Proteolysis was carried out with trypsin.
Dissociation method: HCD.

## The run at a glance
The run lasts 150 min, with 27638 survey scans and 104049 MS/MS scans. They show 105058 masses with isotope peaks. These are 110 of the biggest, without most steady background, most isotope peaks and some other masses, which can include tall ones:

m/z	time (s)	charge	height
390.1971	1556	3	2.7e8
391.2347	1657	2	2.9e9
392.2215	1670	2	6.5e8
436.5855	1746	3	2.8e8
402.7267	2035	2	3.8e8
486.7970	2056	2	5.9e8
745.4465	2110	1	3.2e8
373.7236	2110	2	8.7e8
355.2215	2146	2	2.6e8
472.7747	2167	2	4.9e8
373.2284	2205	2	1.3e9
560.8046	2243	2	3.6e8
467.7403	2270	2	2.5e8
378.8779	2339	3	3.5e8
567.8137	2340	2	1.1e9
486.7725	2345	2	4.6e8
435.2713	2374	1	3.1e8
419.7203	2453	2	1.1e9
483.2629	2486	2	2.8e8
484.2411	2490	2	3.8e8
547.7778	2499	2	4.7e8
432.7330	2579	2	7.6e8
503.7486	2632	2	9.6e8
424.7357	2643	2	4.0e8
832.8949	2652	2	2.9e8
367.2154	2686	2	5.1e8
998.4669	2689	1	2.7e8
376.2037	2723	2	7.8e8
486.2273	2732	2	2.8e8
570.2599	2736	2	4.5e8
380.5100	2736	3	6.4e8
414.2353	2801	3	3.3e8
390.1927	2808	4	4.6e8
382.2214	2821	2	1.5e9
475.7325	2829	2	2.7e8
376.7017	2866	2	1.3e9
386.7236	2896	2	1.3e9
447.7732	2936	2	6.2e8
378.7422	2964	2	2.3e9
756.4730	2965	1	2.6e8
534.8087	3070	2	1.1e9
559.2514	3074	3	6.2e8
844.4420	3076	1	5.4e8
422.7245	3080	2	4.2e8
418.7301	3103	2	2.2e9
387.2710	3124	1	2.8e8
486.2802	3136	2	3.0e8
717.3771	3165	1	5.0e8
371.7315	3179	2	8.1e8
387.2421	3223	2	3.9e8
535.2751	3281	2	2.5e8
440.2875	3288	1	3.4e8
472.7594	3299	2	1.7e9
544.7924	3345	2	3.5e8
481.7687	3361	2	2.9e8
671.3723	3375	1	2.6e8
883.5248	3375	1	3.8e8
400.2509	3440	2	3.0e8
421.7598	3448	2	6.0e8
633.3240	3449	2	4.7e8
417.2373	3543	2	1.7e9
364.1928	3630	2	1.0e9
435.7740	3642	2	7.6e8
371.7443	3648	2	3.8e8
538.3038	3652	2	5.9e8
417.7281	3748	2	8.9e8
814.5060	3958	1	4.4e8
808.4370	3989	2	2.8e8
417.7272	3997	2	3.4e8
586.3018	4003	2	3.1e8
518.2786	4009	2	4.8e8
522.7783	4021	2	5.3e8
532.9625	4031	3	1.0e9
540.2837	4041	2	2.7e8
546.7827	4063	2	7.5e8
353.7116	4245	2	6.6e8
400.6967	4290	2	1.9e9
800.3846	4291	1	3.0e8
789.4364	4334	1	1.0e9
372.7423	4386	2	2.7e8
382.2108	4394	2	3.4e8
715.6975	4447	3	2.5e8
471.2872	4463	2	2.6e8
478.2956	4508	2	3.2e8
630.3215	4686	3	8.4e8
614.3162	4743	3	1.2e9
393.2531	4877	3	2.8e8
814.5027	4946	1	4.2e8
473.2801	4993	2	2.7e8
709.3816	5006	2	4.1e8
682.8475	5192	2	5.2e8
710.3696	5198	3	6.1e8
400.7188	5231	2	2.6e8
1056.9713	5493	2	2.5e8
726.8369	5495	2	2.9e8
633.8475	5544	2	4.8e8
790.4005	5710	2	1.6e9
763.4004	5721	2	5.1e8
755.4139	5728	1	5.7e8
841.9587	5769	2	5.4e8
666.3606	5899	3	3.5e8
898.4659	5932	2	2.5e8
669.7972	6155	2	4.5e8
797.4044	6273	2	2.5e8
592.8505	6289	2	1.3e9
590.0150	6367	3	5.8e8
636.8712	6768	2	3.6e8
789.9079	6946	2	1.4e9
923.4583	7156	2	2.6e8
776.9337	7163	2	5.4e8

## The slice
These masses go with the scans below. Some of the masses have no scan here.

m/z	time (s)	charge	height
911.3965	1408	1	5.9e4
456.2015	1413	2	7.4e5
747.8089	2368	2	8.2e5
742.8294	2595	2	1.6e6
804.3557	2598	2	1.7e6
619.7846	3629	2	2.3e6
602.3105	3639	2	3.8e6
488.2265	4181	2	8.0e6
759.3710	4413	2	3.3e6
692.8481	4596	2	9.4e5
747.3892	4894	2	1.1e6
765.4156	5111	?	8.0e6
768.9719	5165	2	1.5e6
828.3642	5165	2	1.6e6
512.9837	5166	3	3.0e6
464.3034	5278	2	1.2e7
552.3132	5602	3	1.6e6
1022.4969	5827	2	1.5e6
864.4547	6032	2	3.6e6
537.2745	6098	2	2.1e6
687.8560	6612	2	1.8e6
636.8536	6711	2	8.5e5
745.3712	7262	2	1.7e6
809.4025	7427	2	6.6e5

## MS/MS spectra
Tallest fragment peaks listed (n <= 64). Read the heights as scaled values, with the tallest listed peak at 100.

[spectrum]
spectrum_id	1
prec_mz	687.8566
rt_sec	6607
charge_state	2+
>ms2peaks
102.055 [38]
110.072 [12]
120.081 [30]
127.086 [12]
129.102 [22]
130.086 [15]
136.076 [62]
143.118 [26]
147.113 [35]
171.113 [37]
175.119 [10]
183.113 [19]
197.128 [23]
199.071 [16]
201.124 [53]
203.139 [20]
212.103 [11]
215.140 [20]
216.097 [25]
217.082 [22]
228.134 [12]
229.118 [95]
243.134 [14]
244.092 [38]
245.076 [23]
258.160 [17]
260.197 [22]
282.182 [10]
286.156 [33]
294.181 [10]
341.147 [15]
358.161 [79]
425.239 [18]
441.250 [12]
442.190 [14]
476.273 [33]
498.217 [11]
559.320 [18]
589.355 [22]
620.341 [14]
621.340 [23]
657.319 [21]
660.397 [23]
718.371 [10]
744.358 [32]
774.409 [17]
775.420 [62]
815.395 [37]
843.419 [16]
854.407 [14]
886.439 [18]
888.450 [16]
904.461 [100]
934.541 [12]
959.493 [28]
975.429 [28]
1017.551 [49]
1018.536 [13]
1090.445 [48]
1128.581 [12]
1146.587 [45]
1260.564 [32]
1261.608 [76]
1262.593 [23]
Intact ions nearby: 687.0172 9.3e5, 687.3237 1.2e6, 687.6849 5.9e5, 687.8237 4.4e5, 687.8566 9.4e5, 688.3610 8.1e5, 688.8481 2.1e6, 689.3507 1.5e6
Candidate: IDELEDALSELK
Est. probability: 0.99
Peak annotations: {"E immonium": 102.055, "y1-H2O": 129.102, "y1-NH3": 130.086, "y1": 147.113, "int(SE-H2O)": 199.071, "a2": 201.124, "int(EL-CO)": 215.140, "int(SE)": 217.082, "b2": 229.118, "int(EL)": 243.134, "int(DE)": 245.076, "y2": 260.197, "b3": 358.161, "y4": 476.273, "y5": 589.355, "y6": 660.397, "y7": 775.420, "y8": 904.461, "y9": 1017.551, "y10-H2O": 1128.581, "y10": 1146.587, "y11": 1261.608}

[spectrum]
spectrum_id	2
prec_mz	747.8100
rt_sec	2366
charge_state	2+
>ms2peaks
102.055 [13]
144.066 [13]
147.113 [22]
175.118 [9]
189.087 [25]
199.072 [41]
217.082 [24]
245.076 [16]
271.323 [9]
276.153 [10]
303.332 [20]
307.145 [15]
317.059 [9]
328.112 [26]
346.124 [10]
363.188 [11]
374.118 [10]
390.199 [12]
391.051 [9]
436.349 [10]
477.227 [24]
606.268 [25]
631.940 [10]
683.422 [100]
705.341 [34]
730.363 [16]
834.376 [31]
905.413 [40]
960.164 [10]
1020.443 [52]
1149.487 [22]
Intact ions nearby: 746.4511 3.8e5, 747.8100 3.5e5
Candidate: DTEEDAEVENSEK
Est. probability: 0.99
Peak annotations: {"E immonium": 102.055, "y1": 147.113, "a2": 189.087, "b2-H2O": 199.072, "b2": 217.082, "int(ED)": 245.076, "y2": 276.153, "b3-H2O": 328.112, "b3": 346.124, "y3": 363.188, "int(EED)": 374.118, "y4": 477.227, "y5": 606.268, "y6": 705.341, "y7": 834.376, "y8": 905.413, "y9": 1020.443, "y10": 1149.487}

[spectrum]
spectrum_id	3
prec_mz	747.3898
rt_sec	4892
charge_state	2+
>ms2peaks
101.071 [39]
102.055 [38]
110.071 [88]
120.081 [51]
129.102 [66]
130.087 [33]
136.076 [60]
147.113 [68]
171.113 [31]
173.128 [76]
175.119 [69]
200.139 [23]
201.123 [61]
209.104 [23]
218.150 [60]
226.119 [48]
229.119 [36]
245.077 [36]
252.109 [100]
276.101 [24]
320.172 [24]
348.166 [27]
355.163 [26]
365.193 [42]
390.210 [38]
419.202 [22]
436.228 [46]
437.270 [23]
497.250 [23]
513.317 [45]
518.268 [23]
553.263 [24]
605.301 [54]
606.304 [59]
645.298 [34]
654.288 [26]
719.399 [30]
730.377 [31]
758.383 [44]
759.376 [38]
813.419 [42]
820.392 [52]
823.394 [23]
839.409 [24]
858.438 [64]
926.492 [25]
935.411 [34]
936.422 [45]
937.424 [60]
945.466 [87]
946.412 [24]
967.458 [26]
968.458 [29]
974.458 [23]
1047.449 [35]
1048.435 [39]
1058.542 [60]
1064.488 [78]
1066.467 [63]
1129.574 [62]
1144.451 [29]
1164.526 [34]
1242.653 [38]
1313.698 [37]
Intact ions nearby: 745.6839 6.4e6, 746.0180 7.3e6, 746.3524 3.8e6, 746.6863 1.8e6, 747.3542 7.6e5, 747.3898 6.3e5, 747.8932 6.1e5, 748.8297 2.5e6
Candidate: [+43.0058]-HALALSPIGTEGER
Est. probability: 0.90
Peak annotations: {"E immonium": 102.055, "H immonium": 110.071, "y1": 175.119, "b2": 252.109, "b3": 365.193, "b4": 436.228, "y8": 858.438, "y9": 945.466, "y10": 1058.542, "y11": 1129.574, "y12": 1242.653, "y13": 1313.698}

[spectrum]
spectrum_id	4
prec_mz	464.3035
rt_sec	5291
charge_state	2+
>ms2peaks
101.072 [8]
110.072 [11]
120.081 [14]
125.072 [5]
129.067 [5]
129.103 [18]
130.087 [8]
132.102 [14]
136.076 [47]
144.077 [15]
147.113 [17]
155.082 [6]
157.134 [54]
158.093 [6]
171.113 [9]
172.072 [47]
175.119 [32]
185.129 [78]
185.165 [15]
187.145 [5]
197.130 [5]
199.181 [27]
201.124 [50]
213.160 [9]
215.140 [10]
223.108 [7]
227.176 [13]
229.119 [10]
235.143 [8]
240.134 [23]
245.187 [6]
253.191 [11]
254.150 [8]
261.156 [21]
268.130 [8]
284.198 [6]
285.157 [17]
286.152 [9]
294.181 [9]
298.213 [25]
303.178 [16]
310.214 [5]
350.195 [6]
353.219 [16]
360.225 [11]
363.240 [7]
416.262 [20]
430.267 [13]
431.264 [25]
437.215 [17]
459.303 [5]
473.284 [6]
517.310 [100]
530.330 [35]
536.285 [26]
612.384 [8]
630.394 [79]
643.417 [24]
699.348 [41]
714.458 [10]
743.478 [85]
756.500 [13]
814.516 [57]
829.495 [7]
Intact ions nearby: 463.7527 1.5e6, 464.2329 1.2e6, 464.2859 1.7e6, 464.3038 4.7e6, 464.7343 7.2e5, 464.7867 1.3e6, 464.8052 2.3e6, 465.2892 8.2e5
Candidate: IALLTIGAR
Est. probability: 0.99
Peak annotations: {"int(GA-CO)": 101.072, "int(GA)": 129.067, "a2": 157.134, "y1-NH3": 158.093, "int(IG)": 171.113, "y1": 175.119, "b2": 185.129, "int(LT-CO)": 187.145, "int(LT-H2O)": 197.130, "int(LL-CO)": 199.181, "int(LT)": 215.140, "int(LL)": 227.176, "y3-NH3": 286.152, "b3": 298.213, "y3": 303.178, "y7-H2O^2": 363.240, "y4": 416.262, "y5": 517.310, "y6-H2O": 612.384, "y6": 630.394, "y7": 743.478, "y8": 814.516}

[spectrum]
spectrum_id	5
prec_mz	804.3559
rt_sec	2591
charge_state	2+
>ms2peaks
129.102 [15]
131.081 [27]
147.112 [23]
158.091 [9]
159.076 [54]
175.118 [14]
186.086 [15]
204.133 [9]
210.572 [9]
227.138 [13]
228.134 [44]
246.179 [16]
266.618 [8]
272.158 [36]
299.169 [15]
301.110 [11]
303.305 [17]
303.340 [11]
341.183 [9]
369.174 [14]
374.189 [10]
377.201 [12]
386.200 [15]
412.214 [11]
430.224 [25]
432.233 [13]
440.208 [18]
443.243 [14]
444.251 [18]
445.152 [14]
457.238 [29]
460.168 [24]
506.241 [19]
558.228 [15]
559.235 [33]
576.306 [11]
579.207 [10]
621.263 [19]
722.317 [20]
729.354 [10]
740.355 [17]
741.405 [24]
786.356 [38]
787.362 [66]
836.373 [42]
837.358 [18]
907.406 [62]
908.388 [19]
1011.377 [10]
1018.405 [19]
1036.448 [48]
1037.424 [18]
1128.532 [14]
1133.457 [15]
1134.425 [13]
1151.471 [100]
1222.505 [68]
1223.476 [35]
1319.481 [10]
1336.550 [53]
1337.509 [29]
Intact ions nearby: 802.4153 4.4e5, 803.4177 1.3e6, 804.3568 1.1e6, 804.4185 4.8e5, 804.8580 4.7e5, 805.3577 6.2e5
Candidate: SALNADEANTDETEK
Est. probability: 0.99
Peak annotations: {"y1-H2O": 129.102, "a2": 131.081, "y1": 147.112, "int(NA-CO)": 158.091, "b2": 159.076, "int(NA)": 186.086, "int(LN)": 228.134, "b3": 272.158, "int(ALN)": 299.169, "b4-NH3": 369.174, "y3": 377.201, "b4": 386.200, "b5-NH3": 440.208, "b5": 457.238, "int(NTDE)": 460.168, "y4": 506.241, "y5": 621.263, "y6": 722.317, "y7": 836.373, "y8": 907.406, "y9": 1036.448, "y10-H2O": 1133.457, "y10-NH3": 1134.425, "y10": 1151.471, "y11": 1222.505, "y12": 1336.550}

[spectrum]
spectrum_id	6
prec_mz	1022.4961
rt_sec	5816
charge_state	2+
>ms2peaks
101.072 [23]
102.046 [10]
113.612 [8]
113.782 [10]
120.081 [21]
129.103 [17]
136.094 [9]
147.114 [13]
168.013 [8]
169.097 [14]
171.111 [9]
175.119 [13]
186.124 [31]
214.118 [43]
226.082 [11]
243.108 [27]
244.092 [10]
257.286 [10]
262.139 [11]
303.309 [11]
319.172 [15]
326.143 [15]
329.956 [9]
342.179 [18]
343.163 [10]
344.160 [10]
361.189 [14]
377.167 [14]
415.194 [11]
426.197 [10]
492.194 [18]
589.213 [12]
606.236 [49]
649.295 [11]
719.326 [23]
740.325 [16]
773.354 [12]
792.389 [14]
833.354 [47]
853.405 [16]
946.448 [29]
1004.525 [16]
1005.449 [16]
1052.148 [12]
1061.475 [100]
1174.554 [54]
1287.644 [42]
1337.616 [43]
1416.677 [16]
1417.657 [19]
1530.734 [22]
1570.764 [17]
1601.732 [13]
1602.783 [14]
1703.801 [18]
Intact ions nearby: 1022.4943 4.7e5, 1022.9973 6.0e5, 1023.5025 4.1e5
Candidate: VNQTANELIDLNINDDDK
Est. probability: 0.99
Peak annotations: {"Q immonium": 101.072, "y1-H2O": 129.103, "y1": 147.114, "a2": 186.124, "b2": 214.118, "int(NE-H2O)": 226.082, "int(NQ)": 243.108, "int(NE)": 244.092, "y2": 262.139, "b3": 342.179, "int(DLN)": 343.163, "y3": 377.167, "int(NQTA)": 415.194, "b4-NH3": 426.197, "y4": 492.194, "y5-NH3": 589.213, "y5": 606.236, "y6": 719.326, "b7-NH3": 740.325, "y14-H2O^2": 792.389, "y7": 833.354, "b8-NH3": 853.405, "y8": 946.448, "y9": 1061.475, "y10": 1174.554, "y11": 1287.644, "y12": 1416.677, "y13": 1530.734}

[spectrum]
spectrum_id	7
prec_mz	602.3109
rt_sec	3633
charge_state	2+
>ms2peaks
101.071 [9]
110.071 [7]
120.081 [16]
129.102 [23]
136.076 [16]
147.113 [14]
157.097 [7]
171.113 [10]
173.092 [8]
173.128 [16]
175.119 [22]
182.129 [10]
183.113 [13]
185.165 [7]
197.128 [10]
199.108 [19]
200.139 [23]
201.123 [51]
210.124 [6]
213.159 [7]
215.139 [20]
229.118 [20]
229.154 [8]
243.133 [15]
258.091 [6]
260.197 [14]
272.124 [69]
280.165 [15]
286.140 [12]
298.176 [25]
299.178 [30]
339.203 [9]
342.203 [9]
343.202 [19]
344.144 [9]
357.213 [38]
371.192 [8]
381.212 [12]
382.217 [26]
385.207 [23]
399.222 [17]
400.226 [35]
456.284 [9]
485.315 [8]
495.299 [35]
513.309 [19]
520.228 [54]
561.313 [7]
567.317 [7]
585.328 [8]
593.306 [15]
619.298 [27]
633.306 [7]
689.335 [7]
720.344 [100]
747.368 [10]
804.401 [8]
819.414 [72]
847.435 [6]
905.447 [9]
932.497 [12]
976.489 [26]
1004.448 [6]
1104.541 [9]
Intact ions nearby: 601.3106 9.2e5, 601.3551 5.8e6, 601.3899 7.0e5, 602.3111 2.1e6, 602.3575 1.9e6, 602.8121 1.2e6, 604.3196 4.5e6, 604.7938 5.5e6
Candidate: QVATNEMAALR
Est. probability: 0.90
Peak annotations: {"a1": 101.071, "y1": 175.119, "a2": 200.139, "b2-H2O": 210.124, "y5": 561.313, "precursor-H2O^2": 593.306, "y7": 804.401, "y8": 905.447, "y9": 976.489}

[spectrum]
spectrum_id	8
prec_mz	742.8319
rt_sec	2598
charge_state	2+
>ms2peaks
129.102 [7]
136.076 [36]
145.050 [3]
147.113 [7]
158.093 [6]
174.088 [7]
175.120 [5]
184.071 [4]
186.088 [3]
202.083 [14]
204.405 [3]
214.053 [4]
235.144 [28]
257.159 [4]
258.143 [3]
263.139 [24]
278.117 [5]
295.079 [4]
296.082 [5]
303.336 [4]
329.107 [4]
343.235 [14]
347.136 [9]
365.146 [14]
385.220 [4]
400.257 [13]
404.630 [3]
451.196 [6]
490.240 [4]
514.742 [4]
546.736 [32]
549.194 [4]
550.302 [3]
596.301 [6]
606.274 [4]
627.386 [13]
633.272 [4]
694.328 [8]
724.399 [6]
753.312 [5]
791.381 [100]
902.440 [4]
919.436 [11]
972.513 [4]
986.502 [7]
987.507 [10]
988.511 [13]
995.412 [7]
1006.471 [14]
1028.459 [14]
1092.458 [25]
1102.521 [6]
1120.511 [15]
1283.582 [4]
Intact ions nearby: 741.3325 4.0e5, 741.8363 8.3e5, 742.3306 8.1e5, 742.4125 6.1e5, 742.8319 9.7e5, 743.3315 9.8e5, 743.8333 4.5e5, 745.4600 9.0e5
Candidate: NSYNSQPGFNNSR
Est. probability: 0.99
Peak annotations: {"Y immonium": 136.076, "y1-NH3": 158.093, "a2": 174.088, "y1": 175.120, "b2-H2O": 184.071, "b2": 202.083, "b3-H2O": 347.136, "b3": 365.146, "y4": 490.240, "b5-NH3": 549.194, "y6": 694.328, "y7": 791.381, "y8": 919.436, "y9": 1006.471, "y10": 1120.511, "y11": 1283.582}

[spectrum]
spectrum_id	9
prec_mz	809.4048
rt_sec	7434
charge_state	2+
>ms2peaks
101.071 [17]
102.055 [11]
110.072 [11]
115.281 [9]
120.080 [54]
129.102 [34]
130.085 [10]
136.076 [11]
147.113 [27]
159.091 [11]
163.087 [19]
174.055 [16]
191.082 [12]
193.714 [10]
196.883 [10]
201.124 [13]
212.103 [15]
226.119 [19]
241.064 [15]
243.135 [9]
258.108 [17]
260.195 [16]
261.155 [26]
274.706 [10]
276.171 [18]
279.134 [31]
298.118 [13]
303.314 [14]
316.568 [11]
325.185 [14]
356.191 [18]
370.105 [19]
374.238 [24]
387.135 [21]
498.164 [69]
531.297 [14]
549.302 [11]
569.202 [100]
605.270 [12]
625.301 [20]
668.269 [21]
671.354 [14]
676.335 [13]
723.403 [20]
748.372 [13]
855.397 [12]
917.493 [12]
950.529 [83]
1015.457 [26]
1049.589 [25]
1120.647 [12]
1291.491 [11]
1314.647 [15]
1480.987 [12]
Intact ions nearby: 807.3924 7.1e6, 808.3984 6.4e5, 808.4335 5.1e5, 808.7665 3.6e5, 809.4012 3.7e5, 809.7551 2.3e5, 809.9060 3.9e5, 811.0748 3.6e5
Candidate: no confident match

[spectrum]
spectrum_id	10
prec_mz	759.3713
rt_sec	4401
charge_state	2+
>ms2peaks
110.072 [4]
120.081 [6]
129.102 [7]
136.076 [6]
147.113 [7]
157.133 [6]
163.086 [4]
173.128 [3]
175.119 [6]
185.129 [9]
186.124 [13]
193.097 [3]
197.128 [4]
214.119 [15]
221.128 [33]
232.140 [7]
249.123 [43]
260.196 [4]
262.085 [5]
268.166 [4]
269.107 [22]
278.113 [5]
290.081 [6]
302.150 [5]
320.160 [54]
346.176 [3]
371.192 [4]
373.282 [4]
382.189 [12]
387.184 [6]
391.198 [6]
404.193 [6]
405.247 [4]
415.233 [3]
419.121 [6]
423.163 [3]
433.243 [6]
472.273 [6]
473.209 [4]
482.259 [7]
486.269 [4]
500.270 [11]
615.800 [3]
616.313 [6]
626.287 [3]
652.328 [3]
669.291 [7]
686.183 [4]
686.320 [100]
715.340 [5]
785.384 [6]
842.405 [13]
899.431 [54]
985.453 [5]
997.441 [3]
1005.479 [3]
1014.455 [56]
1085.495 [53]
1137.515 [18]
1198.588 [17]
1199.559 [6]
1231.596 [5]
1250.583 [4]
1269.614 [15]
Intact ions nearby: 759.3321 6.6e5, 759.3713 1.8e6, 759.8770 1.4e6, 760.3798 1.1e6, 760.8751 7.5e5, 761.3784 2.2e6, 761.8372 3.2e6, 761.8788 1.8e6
Candidate: TFALADGGVPNNEGR
Est. probability: 0.99
Peak annotations: {"F immonium": 120.081, "int(AL-CO)": 157.133, "y1": 175.119, "int(AL)": 185.129, "int(VP)": 197.128, "int(GGV)": 214.119, "a2": 221.128, "y2": 232.140, "b2": 249.123, "b3-H2O": 302.150, "b3": 320.160, "int(ALAD)": 371.192, "a4": 405.247, "b4-H2O": 415.233, "b4": 433.243, "b5-H2O": 486.269, "y6-NH3": 669.291, "y6": 686.320, "b8-H2O": 715.340, "y7": 785.384, "y8": 842.405, "y9": 899.431, "y10": 1014.455, "y11": 1085.495, "y12": 1198.588, "y13": 1269.614}

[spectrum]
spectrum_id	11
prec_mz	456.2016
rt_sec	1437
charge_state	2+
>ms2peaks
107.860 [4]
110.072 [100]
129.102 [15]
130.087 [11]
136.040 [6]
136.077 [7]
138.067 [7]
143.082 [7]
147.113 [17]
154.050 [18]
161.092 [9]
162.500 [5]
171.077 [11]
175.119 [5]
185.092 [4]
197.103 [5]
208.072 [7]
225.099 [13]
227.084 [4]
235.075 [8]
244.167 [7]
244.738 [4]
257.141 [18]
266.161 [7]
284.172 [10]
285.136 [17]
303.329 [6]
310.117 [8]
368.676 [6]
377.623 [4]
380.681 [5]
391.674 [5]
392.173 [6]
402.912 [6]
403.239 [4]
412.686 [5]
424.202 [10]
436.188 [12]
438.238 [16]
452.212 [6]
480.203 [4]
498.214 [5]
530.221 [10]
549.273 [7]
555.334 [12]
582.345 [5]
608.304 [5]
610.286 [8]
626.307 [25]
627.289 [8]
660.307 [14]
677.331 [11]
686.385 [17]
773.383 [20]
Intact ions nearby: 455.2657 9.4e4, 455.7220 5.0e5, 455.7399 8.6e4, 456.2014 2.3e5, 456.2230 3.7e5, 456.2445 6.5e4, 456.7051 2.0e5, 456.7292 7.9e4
Candidate: SM[+15.9949]QLC[+57.0215]EK
Est. probability: 0.90
Peak annotations: {"y1-H2O": 129.102, "y1-NH3": 130.087, "y1": 147.113, "b2-CH4SO": 171.077, "b2": 235.075, "y6^2": 412.686, "precursor-CH4SO^2": 424.202, "y3": 436.188, "y4": 549.273, "y5-NH3": 660.307, "y5": 677.331}

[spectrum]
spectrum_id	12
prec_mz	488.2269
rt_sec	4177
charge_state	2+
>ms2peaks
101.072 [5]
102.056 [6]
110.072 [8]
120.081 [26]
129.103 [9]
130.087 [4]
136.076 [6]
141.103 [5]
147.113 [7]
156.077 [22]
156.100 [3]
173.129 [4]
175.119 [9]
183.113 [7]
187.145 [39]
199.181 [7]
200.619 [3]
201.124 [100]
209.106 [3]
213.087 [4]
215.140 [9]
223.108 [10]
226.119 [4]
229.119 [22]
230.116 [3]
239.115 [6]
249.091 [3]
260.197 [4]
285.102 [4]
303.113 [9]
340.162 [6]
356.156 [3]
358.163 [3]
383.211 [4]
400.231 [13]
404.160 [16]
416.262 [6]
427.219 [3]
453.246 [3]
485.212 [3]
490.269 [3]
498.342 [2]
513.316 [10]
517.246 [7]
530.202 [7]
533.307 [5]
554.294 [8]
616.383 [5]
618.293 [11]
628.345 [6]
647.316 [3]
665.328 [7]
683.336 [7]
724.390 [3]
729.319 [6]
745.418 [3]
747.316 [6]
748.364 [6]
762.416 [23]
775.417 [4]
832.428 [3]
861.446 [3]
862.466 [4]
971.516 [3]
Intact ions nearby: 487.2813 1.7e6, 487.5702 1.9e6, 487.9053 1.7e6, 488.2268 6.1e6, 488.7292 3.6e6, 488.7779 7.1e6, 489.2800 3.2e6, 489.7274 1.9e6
Candidate: DLETLTM[+15.9949]H
Est. probability: 0.99
Peak annotations: {"E immonium": 102.056, "H immonium": 110.072, "y1": 156.077, "a2": 201.124, "b2": 229.119, "y2-CH4SO": 239.115, "y2-H2O": 285.102, "y2": 303.113, "y3-CH4SO": 340.162, "b3": 358.163, "y3": 404.160, "y4-CH4SO": 453.246, "y4": 517.246, "y5-CH4SO": 554.294, "y5": 618.293, "y6-CH4SO": 683.336, "y6-H2O": 729.319}

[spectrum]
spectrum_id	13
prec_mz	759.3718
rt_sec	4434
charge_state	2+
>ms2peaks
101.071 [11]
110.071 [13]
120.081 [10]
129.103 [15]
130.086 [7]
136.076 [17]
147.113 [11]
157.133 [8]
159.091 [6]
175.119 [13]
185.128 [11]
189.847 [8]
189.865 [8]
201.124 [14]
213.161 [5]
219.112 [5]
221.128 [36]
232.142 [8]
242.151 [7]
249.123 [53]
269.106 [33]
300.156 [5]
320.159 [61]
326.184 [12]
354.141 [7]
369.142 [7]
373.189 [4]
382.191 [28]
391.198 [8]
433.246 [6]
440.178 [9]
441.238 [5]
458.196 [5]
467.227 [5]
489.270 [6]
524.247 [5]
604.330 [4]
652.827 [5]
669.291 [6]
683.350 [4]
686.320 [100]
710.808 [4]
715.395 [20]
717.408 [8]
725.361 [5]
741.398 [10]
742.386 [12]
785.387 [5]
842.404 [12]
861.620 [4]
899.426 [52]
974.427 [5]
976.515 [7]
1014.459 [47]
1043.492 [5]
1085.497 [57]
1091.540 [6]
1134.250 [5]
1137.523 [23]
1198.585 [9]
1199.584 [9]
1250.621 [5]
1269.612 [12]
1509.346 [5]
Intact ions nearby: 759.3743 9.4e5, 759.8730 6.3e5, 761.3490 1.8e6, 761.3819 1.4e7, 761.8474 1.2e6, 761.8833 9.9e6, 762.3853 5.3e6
The same precursor as scan 10. Recurring here: that scan's y6, y7, y8, y9, y10, y11, y12 and y13.
Candidate: TFALADGGVPNNEGR
Est. probability: 0.99
Peak annotations: {"F immonium": 120.081, "int(AL-CO)": 157.133, "y1": 175.119, "int(AL)": 185.128, "int(FA)": 219.112, "a2": 221.128, "y2": 232.142, "b2": 249.123, "int(LAD)": 300.156, "b3": 320.159, "b4": 433.246, "y4-NH3": 458.196, "y6-NH3": 669.291, "y6": 686.320, "y7": 785.387, "y8": 842.404, "y9": 899.426, "y10": 1014.459, "y11": 1085.497, "y12": 1198.585, "y12+i": 1199.584, "y13": 1269.612}

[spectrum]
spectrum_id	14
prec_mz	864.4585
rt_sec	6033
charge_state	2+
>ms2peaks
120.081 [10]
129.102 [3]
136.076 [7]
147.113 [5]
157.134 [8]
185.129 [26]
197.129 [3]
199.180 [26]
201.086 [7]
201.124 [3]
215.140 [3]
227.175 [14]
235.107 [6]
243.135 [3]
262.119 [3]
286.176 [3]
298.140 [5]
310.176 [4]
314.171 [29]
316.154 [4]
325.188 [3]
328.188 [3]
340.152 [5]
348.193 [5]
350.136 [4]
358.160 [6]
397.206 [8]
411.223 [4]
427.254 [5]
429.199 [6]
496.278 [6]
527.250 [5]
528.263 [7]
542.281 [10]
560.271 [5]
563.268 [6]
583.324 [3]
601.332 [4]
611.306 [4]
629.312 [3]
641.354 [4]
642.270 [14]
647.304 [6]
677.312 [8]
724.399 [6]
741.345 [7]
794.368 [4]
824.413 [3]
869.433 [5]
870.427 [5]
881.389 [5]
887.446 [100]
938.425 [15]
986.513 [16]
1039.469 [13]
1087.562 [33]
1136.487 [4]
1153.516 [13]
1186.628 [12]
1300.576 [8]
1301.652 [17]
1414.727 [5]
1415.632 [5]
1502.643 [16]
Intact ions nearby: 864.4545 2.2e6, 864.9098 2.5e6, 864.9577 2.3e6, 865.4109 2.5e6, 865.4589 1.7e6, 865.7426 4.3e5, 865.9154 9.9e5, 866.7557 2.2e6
Candidate: LAELDVTVPINSDDVK
Est. probability: 0.99
Peak annotations: {"y1-H2O": 129.102, "y1": 147.113, "a2": 157.134, "b2": 185.129, "int(VP)": 197.129, "int(AE)": 201.086, "int(VT)": 201.124, "int(EL-CO)": 215.140, "int(EL)": 243.135, "a3": 286.176, "b3": 314.171, "int(PIN)": 325.188, "int(LDV)": 328.188, "int(ELD-H2O)": 340.152, "int(ELD)": 358.160, "b4": 427.254, "int(AELD)": 429.199, "int(PINSD)": 527.250, "b5": 542.281, "y5": 563.268, "b6": 641.354, "int(PINSDD)": 642.270, "y6": 677.312, "y8-H2O": 869.433, "y8-NH3": 870.427, "y8": 887.446, "y9": 986.513, "y10": 1087.562, "y11": 1186.628, "y12": 1301.652, "y13": 1414.727}

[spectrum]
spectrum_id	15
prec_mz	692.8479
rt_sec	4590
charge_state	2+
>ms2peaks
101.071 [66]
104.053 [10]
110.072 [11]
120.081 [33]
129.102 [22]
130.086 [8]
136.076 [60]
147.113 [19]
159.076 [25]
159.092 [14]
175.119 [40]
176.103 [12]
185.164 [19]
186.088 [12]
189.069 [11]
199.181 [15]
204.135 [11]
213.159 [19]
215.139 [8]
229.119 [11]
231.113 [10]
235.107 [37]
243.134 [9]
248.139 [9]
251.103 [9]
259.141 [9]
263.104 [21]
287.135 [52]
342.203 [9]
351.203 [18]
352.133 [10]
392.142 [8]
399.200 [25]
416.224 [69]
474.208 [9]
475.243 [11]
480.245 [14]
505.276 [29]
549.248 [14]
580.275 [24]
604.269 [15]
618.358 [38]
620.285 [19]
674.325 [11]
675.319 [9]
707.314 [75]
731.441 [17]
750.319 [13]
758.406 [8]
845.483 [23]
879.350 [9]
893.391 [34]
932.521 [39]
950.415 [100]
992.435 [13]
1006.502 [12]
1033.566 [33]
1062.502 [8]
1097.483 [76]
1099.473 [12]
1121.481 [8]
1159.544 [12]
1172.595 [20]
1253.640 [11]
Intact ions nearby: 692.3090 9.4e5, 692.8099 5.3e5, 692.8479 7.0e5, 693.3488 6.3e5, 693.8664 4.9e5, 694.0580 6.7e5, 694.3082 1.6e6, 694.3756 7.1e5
Candidate: MGYTSNLISSGVR
Est. probability: 0.99
Peak annotations: {"M immonium": 104.053, "Y immonium": 136.076, "y1": 175.119, "b2": 189.069, "b3": 352.133, "y5": 505.276, "y6": 618.358, "y7": 731.441, "b7-NH3": 750.319, "y8": 845.483, "y9": 932.521, "y10": 1033.566, "y12": 1253.640}

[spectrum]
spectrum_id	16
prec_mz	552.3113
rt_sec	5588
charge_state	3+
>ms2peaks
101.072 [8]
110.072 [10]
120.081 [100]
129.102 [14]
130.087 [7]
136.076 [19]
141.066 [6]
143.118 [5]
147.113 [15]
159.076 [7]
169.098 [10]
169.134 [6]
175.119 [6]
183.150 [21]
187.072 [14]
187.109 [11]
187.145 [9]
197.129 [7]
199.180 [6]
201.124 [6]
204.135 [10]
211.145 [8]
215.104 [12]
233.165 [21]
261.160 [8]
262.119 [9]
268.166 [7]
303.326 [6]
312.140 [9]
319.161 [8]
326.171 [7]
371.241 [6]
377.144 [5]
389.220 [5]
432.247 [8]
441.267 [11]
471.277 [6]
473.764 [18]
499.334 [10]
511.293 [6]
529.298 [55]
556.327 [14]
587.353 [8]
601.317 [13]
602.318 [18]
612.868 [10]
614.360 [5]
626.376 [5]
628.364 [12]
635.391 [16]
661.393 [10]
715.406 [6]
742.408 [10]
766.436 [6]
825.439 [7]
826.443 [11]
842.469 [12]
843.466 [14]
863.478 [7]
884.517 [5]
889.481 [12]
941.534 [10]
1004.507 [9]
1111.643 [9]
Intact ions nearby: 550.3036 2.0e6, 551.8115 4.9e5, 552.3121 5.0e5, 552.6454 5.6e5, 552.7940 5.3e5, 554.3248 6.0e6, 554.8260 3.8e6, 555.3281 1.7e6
Candidate: GEFPIGIVEVDKPVR
Est. probability: 0.99
Peak annotations: {"F immonium": 120.081, "a2": 159.076, "y1": 175.119, "b2": 187.072, "int(PIG)": 268.166, "y3": 371.241, "y12^3": 441.267, "y8^2": 471.277, "y4": 499.334, "y10^2": 556.327, "y11^2": 612.868, "y5": 614.360, "y12^2": 661.393, "y7-NH3": 825.439, "y7": 842.469, "y8": 941.534, "y10": 1111.643}

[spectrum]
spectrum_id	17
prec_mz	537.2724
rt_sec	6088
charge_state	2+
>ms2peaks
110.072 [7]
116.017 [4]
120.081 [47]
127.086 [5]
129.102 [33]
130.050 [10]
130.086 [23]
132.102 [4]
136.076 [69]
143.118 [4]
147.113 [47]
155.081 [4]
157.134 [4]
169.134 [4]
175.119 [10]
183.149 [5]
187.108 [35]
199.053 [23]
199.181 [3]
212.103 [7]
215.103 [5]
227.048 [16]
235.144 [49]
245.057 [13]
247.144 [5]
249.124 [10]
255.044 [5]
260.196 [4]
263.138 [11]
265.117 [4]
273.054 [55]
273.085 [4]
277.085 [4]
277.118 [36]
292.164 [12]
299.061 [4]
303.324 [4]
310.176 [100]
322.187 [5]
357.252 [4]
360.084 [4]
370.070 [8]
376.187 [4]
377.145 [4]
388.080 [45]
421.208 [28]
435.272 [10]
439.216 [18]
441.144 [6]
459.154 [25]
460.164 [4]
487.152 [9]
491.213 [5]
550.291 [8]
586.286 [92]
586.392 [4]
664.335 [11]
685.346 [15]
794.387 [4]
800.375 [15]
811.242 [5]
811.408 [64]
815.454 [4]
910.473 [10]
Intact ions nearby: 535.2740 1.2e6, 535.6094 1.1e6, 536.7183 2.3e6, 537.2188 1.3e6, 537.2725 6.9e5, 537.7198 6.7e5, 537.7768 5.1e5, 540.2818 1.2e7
Candidate: YVFNDIFR
Est. probability: 0.99
Peak annotations: {"F immonium": 120.081, "Y immonium": 136.076, "y1": 175.119, "a2": 235.144, "b2": 263.138, "y2": 322.187, "int(DIF)": 376.187, "int(FND)": 377.145, "y3": 435.272, "y4": 550.291, "y5": 664.335, "y6-NH3": 794.387, "y6": 811.408, "y7": 910.473}

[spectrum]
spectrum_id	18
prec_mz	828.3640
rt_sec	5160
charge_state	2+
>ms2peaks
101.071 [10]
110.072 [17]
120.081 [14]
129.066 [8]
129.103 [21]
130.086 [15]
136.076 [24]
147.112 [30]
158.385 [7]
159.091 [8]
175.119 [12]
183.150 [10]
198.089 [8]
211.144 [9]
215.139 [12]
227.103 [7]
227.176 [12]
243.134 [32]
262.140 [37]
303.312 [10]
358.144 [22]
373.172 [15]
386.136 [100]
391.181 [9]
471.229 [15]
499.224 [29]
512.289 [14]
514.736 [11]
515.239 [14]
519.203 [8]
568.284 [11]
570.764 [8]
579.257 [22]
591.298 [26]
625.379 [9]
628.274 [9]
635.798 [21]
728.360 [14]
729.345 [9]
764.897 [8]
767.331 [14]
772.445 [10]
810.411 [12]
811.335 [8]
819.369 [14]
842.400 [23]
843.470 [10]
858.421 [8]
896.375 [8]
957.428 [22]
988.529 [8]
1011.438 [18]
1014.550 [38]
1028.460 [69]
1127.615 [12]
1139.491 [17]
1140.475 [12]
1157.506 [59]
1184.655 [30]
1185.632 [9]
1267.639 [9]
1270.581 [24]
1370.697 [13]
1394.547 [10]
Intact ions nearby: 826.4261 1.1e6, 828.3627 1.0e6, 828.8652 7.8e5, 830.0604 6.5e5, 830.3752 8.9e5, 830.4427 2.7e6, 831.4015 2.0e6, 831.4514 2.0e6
Candidate: C[+39.9949]EILEADNHSLEDK
Est. probability: 0.70
Peak annotations: {"H immonium": 110.072, "y1-H2O": 129.103, "y1-NH3": 130.086, "y1": 147.112, "int(EI-CO)": 215.139, "int(IL)": 227.176, "int(EI)": 243.134, "y2": 262.140, "a3": 358.144, "y3-H2O": 373.172, "b3": 386.136, "y3": 391.181, "a4": 471.229, "b4": 499.224, "y9^2": 514.736, "y9^2+i": 515.239, "y10^2": 579.257, "y5": 591.298, "b5": 628.274, "y11^2": 635.798, "y6": 728.360, "precursor-H2O^2": 819.369, "y7": 842.400, "y8": 957.428, "y9-NH3": 1011.438, "y9": 1028.460, "y10-H2O": 1139.491, "y10-NH3": 1140.475, "y10": 1157.506, "y11": 1270.581}

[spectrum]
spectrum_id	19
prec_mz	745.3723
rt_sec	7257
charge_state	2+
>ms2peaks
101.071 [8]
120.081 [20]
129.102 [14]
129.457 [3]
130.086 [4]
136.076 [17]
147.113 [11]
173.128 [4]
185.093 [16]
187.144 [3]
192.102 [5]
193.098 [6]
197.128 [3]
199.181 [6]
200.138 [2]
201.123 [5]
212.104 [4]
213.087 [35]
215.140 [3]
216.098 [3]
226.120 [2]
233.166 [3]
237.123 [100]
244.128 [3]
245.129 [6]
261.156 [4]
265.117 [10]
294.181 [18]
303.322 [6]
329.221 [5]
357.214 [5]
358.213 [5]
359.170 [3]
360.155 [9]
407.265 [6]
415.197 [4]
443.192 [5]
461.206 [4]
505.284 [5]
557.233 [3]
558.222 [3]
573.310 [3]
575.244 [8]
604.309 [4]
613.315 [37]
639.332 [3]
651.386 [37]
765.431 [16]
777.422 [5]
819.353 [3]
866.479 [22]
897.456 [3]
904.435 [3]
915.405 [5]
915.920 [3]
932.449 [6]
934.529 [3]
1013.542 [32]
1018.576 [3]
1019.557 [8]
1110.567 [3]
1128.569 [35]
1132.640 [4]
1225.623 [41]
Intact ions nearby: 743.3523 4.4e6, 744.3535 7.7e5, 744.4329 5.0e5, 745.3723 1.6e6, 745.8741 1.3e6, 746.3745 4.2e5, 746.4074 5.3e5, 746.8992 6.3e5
Candidate: TYPDFTNPFLFK
Est. probability: 0.99
Peak annotations: {"F immonium": 120.081, "y1-H2O": 129.102, "y1-NH3": 130.086, "Y immonium": 136.076, "y1": 147.113, "int(PD-CO)": 185.093, "int(NP)": 212.104, "int(PD)": 213.087, "int(TN)": 216.098, "a2": 237.123, "int(PF)": 245.129, "b2": 265.117, "y2": 294.181, "int(PFL)": 358.213, "int(NPF)": 359.170, "int(PDF)": 360.155, "y3": 407.265, "int(PDFT)": 461.206, "int(PFLF)": 505.284, "int(PDFTN)": 575.244, "y10-H2O^2": 604.309, "y10^2": 613.315, "y5": 651.386, "y6": 765.431, "y7": 866.479, "y8": 1013.542, "y9-H2O": 1110.567, "y9": 1128.569, "y10": 1225.623}

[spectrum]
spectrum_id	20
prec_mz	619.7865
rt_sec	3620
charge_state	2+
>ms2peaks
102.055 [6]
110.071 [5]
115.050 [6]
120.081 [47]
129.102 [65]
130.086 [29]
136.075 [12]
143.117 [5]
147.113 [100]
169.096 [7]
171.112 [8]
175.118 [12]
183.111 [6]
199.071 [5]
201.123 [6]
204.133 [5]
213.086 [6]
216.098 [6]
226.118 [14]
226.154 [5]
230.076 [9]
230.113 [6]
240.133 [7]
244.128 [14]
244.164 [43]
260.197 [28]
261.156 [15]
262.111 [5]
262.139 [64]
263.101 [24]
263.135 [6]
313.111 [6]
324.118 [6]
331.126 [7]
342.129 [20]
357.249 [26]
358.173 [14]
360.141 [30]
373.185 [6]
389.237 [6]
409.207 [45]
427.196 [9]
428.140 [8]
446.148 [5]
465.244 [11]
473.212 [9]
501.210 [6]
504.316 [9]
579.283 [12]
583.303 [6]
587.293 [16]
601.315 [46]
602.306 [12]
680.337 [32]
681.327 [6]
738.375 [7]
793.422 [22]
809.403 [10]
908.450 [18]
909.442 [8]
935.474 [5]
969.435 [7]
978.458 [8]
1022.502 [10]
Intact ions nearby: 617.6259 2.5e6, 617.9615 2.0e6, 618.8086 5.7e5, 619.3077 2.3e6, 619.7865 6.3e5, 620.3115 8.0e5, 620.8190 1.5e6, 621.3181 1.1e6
Candidate: GGDTDLTNGFGGK
Est. probability: 0.99
Peak annotations: {"b2": 115.050, "F immonium": 120.081, "y1-H2O": 129.102, "y1-NH3": 130.086, "y1": 147.113, "y2": 204.133, "b3": 230.076, "y3-NH3": 244.128, "y3": 261.156, "b4-H2O": 313.111, "b4": 331.126, "b5-H2O": 428.140, "b5": 446.148, "y5": 465.244, "y6": 579.283, "y7": 680.337, "y8": 793.422, "y9": 908.450}

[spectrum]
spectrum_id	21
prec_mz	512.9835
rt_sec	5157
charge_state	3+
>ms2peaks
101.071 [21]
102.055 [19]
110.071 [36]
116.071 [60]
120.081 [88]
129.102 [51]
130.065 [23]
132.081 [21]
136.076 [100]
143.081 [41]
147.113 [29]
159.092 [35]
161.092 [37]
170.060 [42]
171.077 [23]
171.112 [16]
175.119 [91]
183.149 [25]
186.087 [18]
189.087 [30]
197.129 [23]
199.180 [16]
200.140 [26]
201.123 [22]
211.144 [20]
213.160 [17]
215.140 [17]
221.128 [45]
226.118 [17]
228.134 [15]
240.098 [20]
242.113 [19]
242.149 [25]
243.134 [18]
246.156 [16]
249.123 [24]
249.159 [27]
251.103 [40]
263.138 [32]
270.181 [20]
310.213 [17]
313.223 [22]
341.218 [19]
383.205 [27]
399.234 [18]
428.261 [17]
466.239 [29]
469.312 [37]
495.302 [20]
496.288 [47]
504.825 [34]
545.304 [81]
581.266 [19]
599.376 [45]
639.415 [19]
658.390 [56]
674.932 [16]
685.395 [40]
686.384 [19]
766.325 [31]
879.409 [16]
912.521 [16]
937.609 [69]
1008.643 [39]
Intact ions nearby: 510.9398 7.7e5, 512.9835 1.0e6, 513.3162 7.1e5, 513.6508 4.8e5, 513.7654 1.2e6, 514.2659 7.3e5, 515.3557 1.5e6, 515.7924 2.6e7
Candidate: STAGLVAPLKPLIEK
Est. probability: 0.90
Peak annotations: {"E immonium": 102.055, "y1-H2O": 129.102, "y1": 147.113, "a2": 161.092, "b2-H2O": 171.077, "b2": 189.087, "b3-H2O": 242.113, "y8^2": 469.312, "y9^2": 504.825, "y5": 599.376, "y12^2": 639.415, "y13^2": 674.932, "y8": 937.609, "y9": 1008.643}

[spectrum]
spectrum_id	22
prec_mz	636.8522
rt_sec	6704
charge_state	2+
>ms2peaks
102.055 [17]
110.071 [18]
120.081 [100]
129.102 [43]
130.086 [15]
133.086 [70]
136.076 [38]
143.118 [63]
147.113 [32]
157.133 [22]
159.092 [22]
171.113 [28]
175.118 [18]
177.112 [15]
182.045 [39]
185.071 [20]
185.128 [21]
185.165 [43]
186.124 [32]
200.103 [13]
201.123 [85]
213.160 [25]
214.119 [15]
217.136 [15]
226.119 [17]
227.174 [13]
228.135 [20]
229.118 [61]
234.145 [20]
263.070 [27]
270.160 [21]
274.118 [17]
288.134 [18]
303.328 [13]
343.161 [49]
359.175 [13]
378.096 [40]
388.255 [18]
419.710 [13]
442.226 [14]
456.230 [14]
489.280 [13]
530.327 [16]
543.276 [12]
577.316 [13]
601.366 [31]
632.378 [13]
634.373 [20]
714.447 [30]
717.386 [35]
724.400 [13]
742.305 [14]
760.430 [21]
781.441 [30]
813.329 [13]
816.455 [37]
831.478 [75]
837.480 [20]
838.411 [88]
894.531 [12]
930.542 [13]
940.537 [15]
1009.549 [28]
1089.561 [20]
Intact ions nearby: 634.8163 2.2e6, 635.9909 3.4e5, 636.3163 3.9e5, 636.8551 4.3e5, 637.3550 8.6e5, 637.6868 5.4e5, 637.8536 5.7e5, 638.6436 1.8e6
Candidate: DLNVAQMIQLK
Est. probability: 0.99
Peak annotations: {"y1-H2O": 129.102, "y1-NH3": 130.086, "y1": 147.113, "a2": 201.123, "b2": 229.118, "b3": 343.161, "y3": 388.255, "b4": 442.226, "y5": 632.378, "y6": 760.430, "y7": 831.478, "y8": 930.542}

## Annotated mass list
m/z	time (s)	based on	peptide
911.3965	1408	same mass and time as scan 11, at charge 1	SM[+15.9949]QLC[+57.0215]EK
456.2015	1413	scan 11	SM[+15.9949]QLC[+57.0215]EK
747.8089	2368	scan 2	DTEEDAEVENSEK
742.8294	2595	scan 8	NSYNSQPGFNNSR
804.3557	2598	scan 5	SALNADEANTDETEK
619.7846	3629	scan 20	GGDTDLTNGFGGK
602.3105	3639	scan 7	QVATNEMAALR
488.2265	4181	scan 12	DLETLTM[+15.9949]H
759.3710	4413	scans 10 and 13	TFALADGGVPNNEGR
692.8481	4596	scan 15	MGYTSNLISSGVR
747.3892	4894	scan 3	[+43.0058]-HALALSPIGTEGER
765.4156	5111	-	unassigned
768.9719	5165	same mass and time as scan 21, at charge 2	STAGLVAPLKPLIEK
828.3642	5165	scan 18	C[+39.9949]EILEADNHSLEDK (uncertain)
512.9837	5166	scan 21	STAGLVAPLKPLIEK
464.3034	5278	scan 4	IALLTIGAR
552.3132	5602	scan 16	GEFPIGIVEVDKPVR
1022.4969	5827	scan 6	VNQTANELIDLNINDDDK
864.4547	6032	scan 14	LAELDVTVPINSDDVK
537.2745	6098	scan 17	YVFNDIFR
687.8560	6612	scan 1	IDELEDALSELK
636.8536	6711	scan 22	DLNVAQMIQLK
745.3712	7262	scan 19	TYPDFTNPFLFK
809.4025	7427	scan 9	unassigned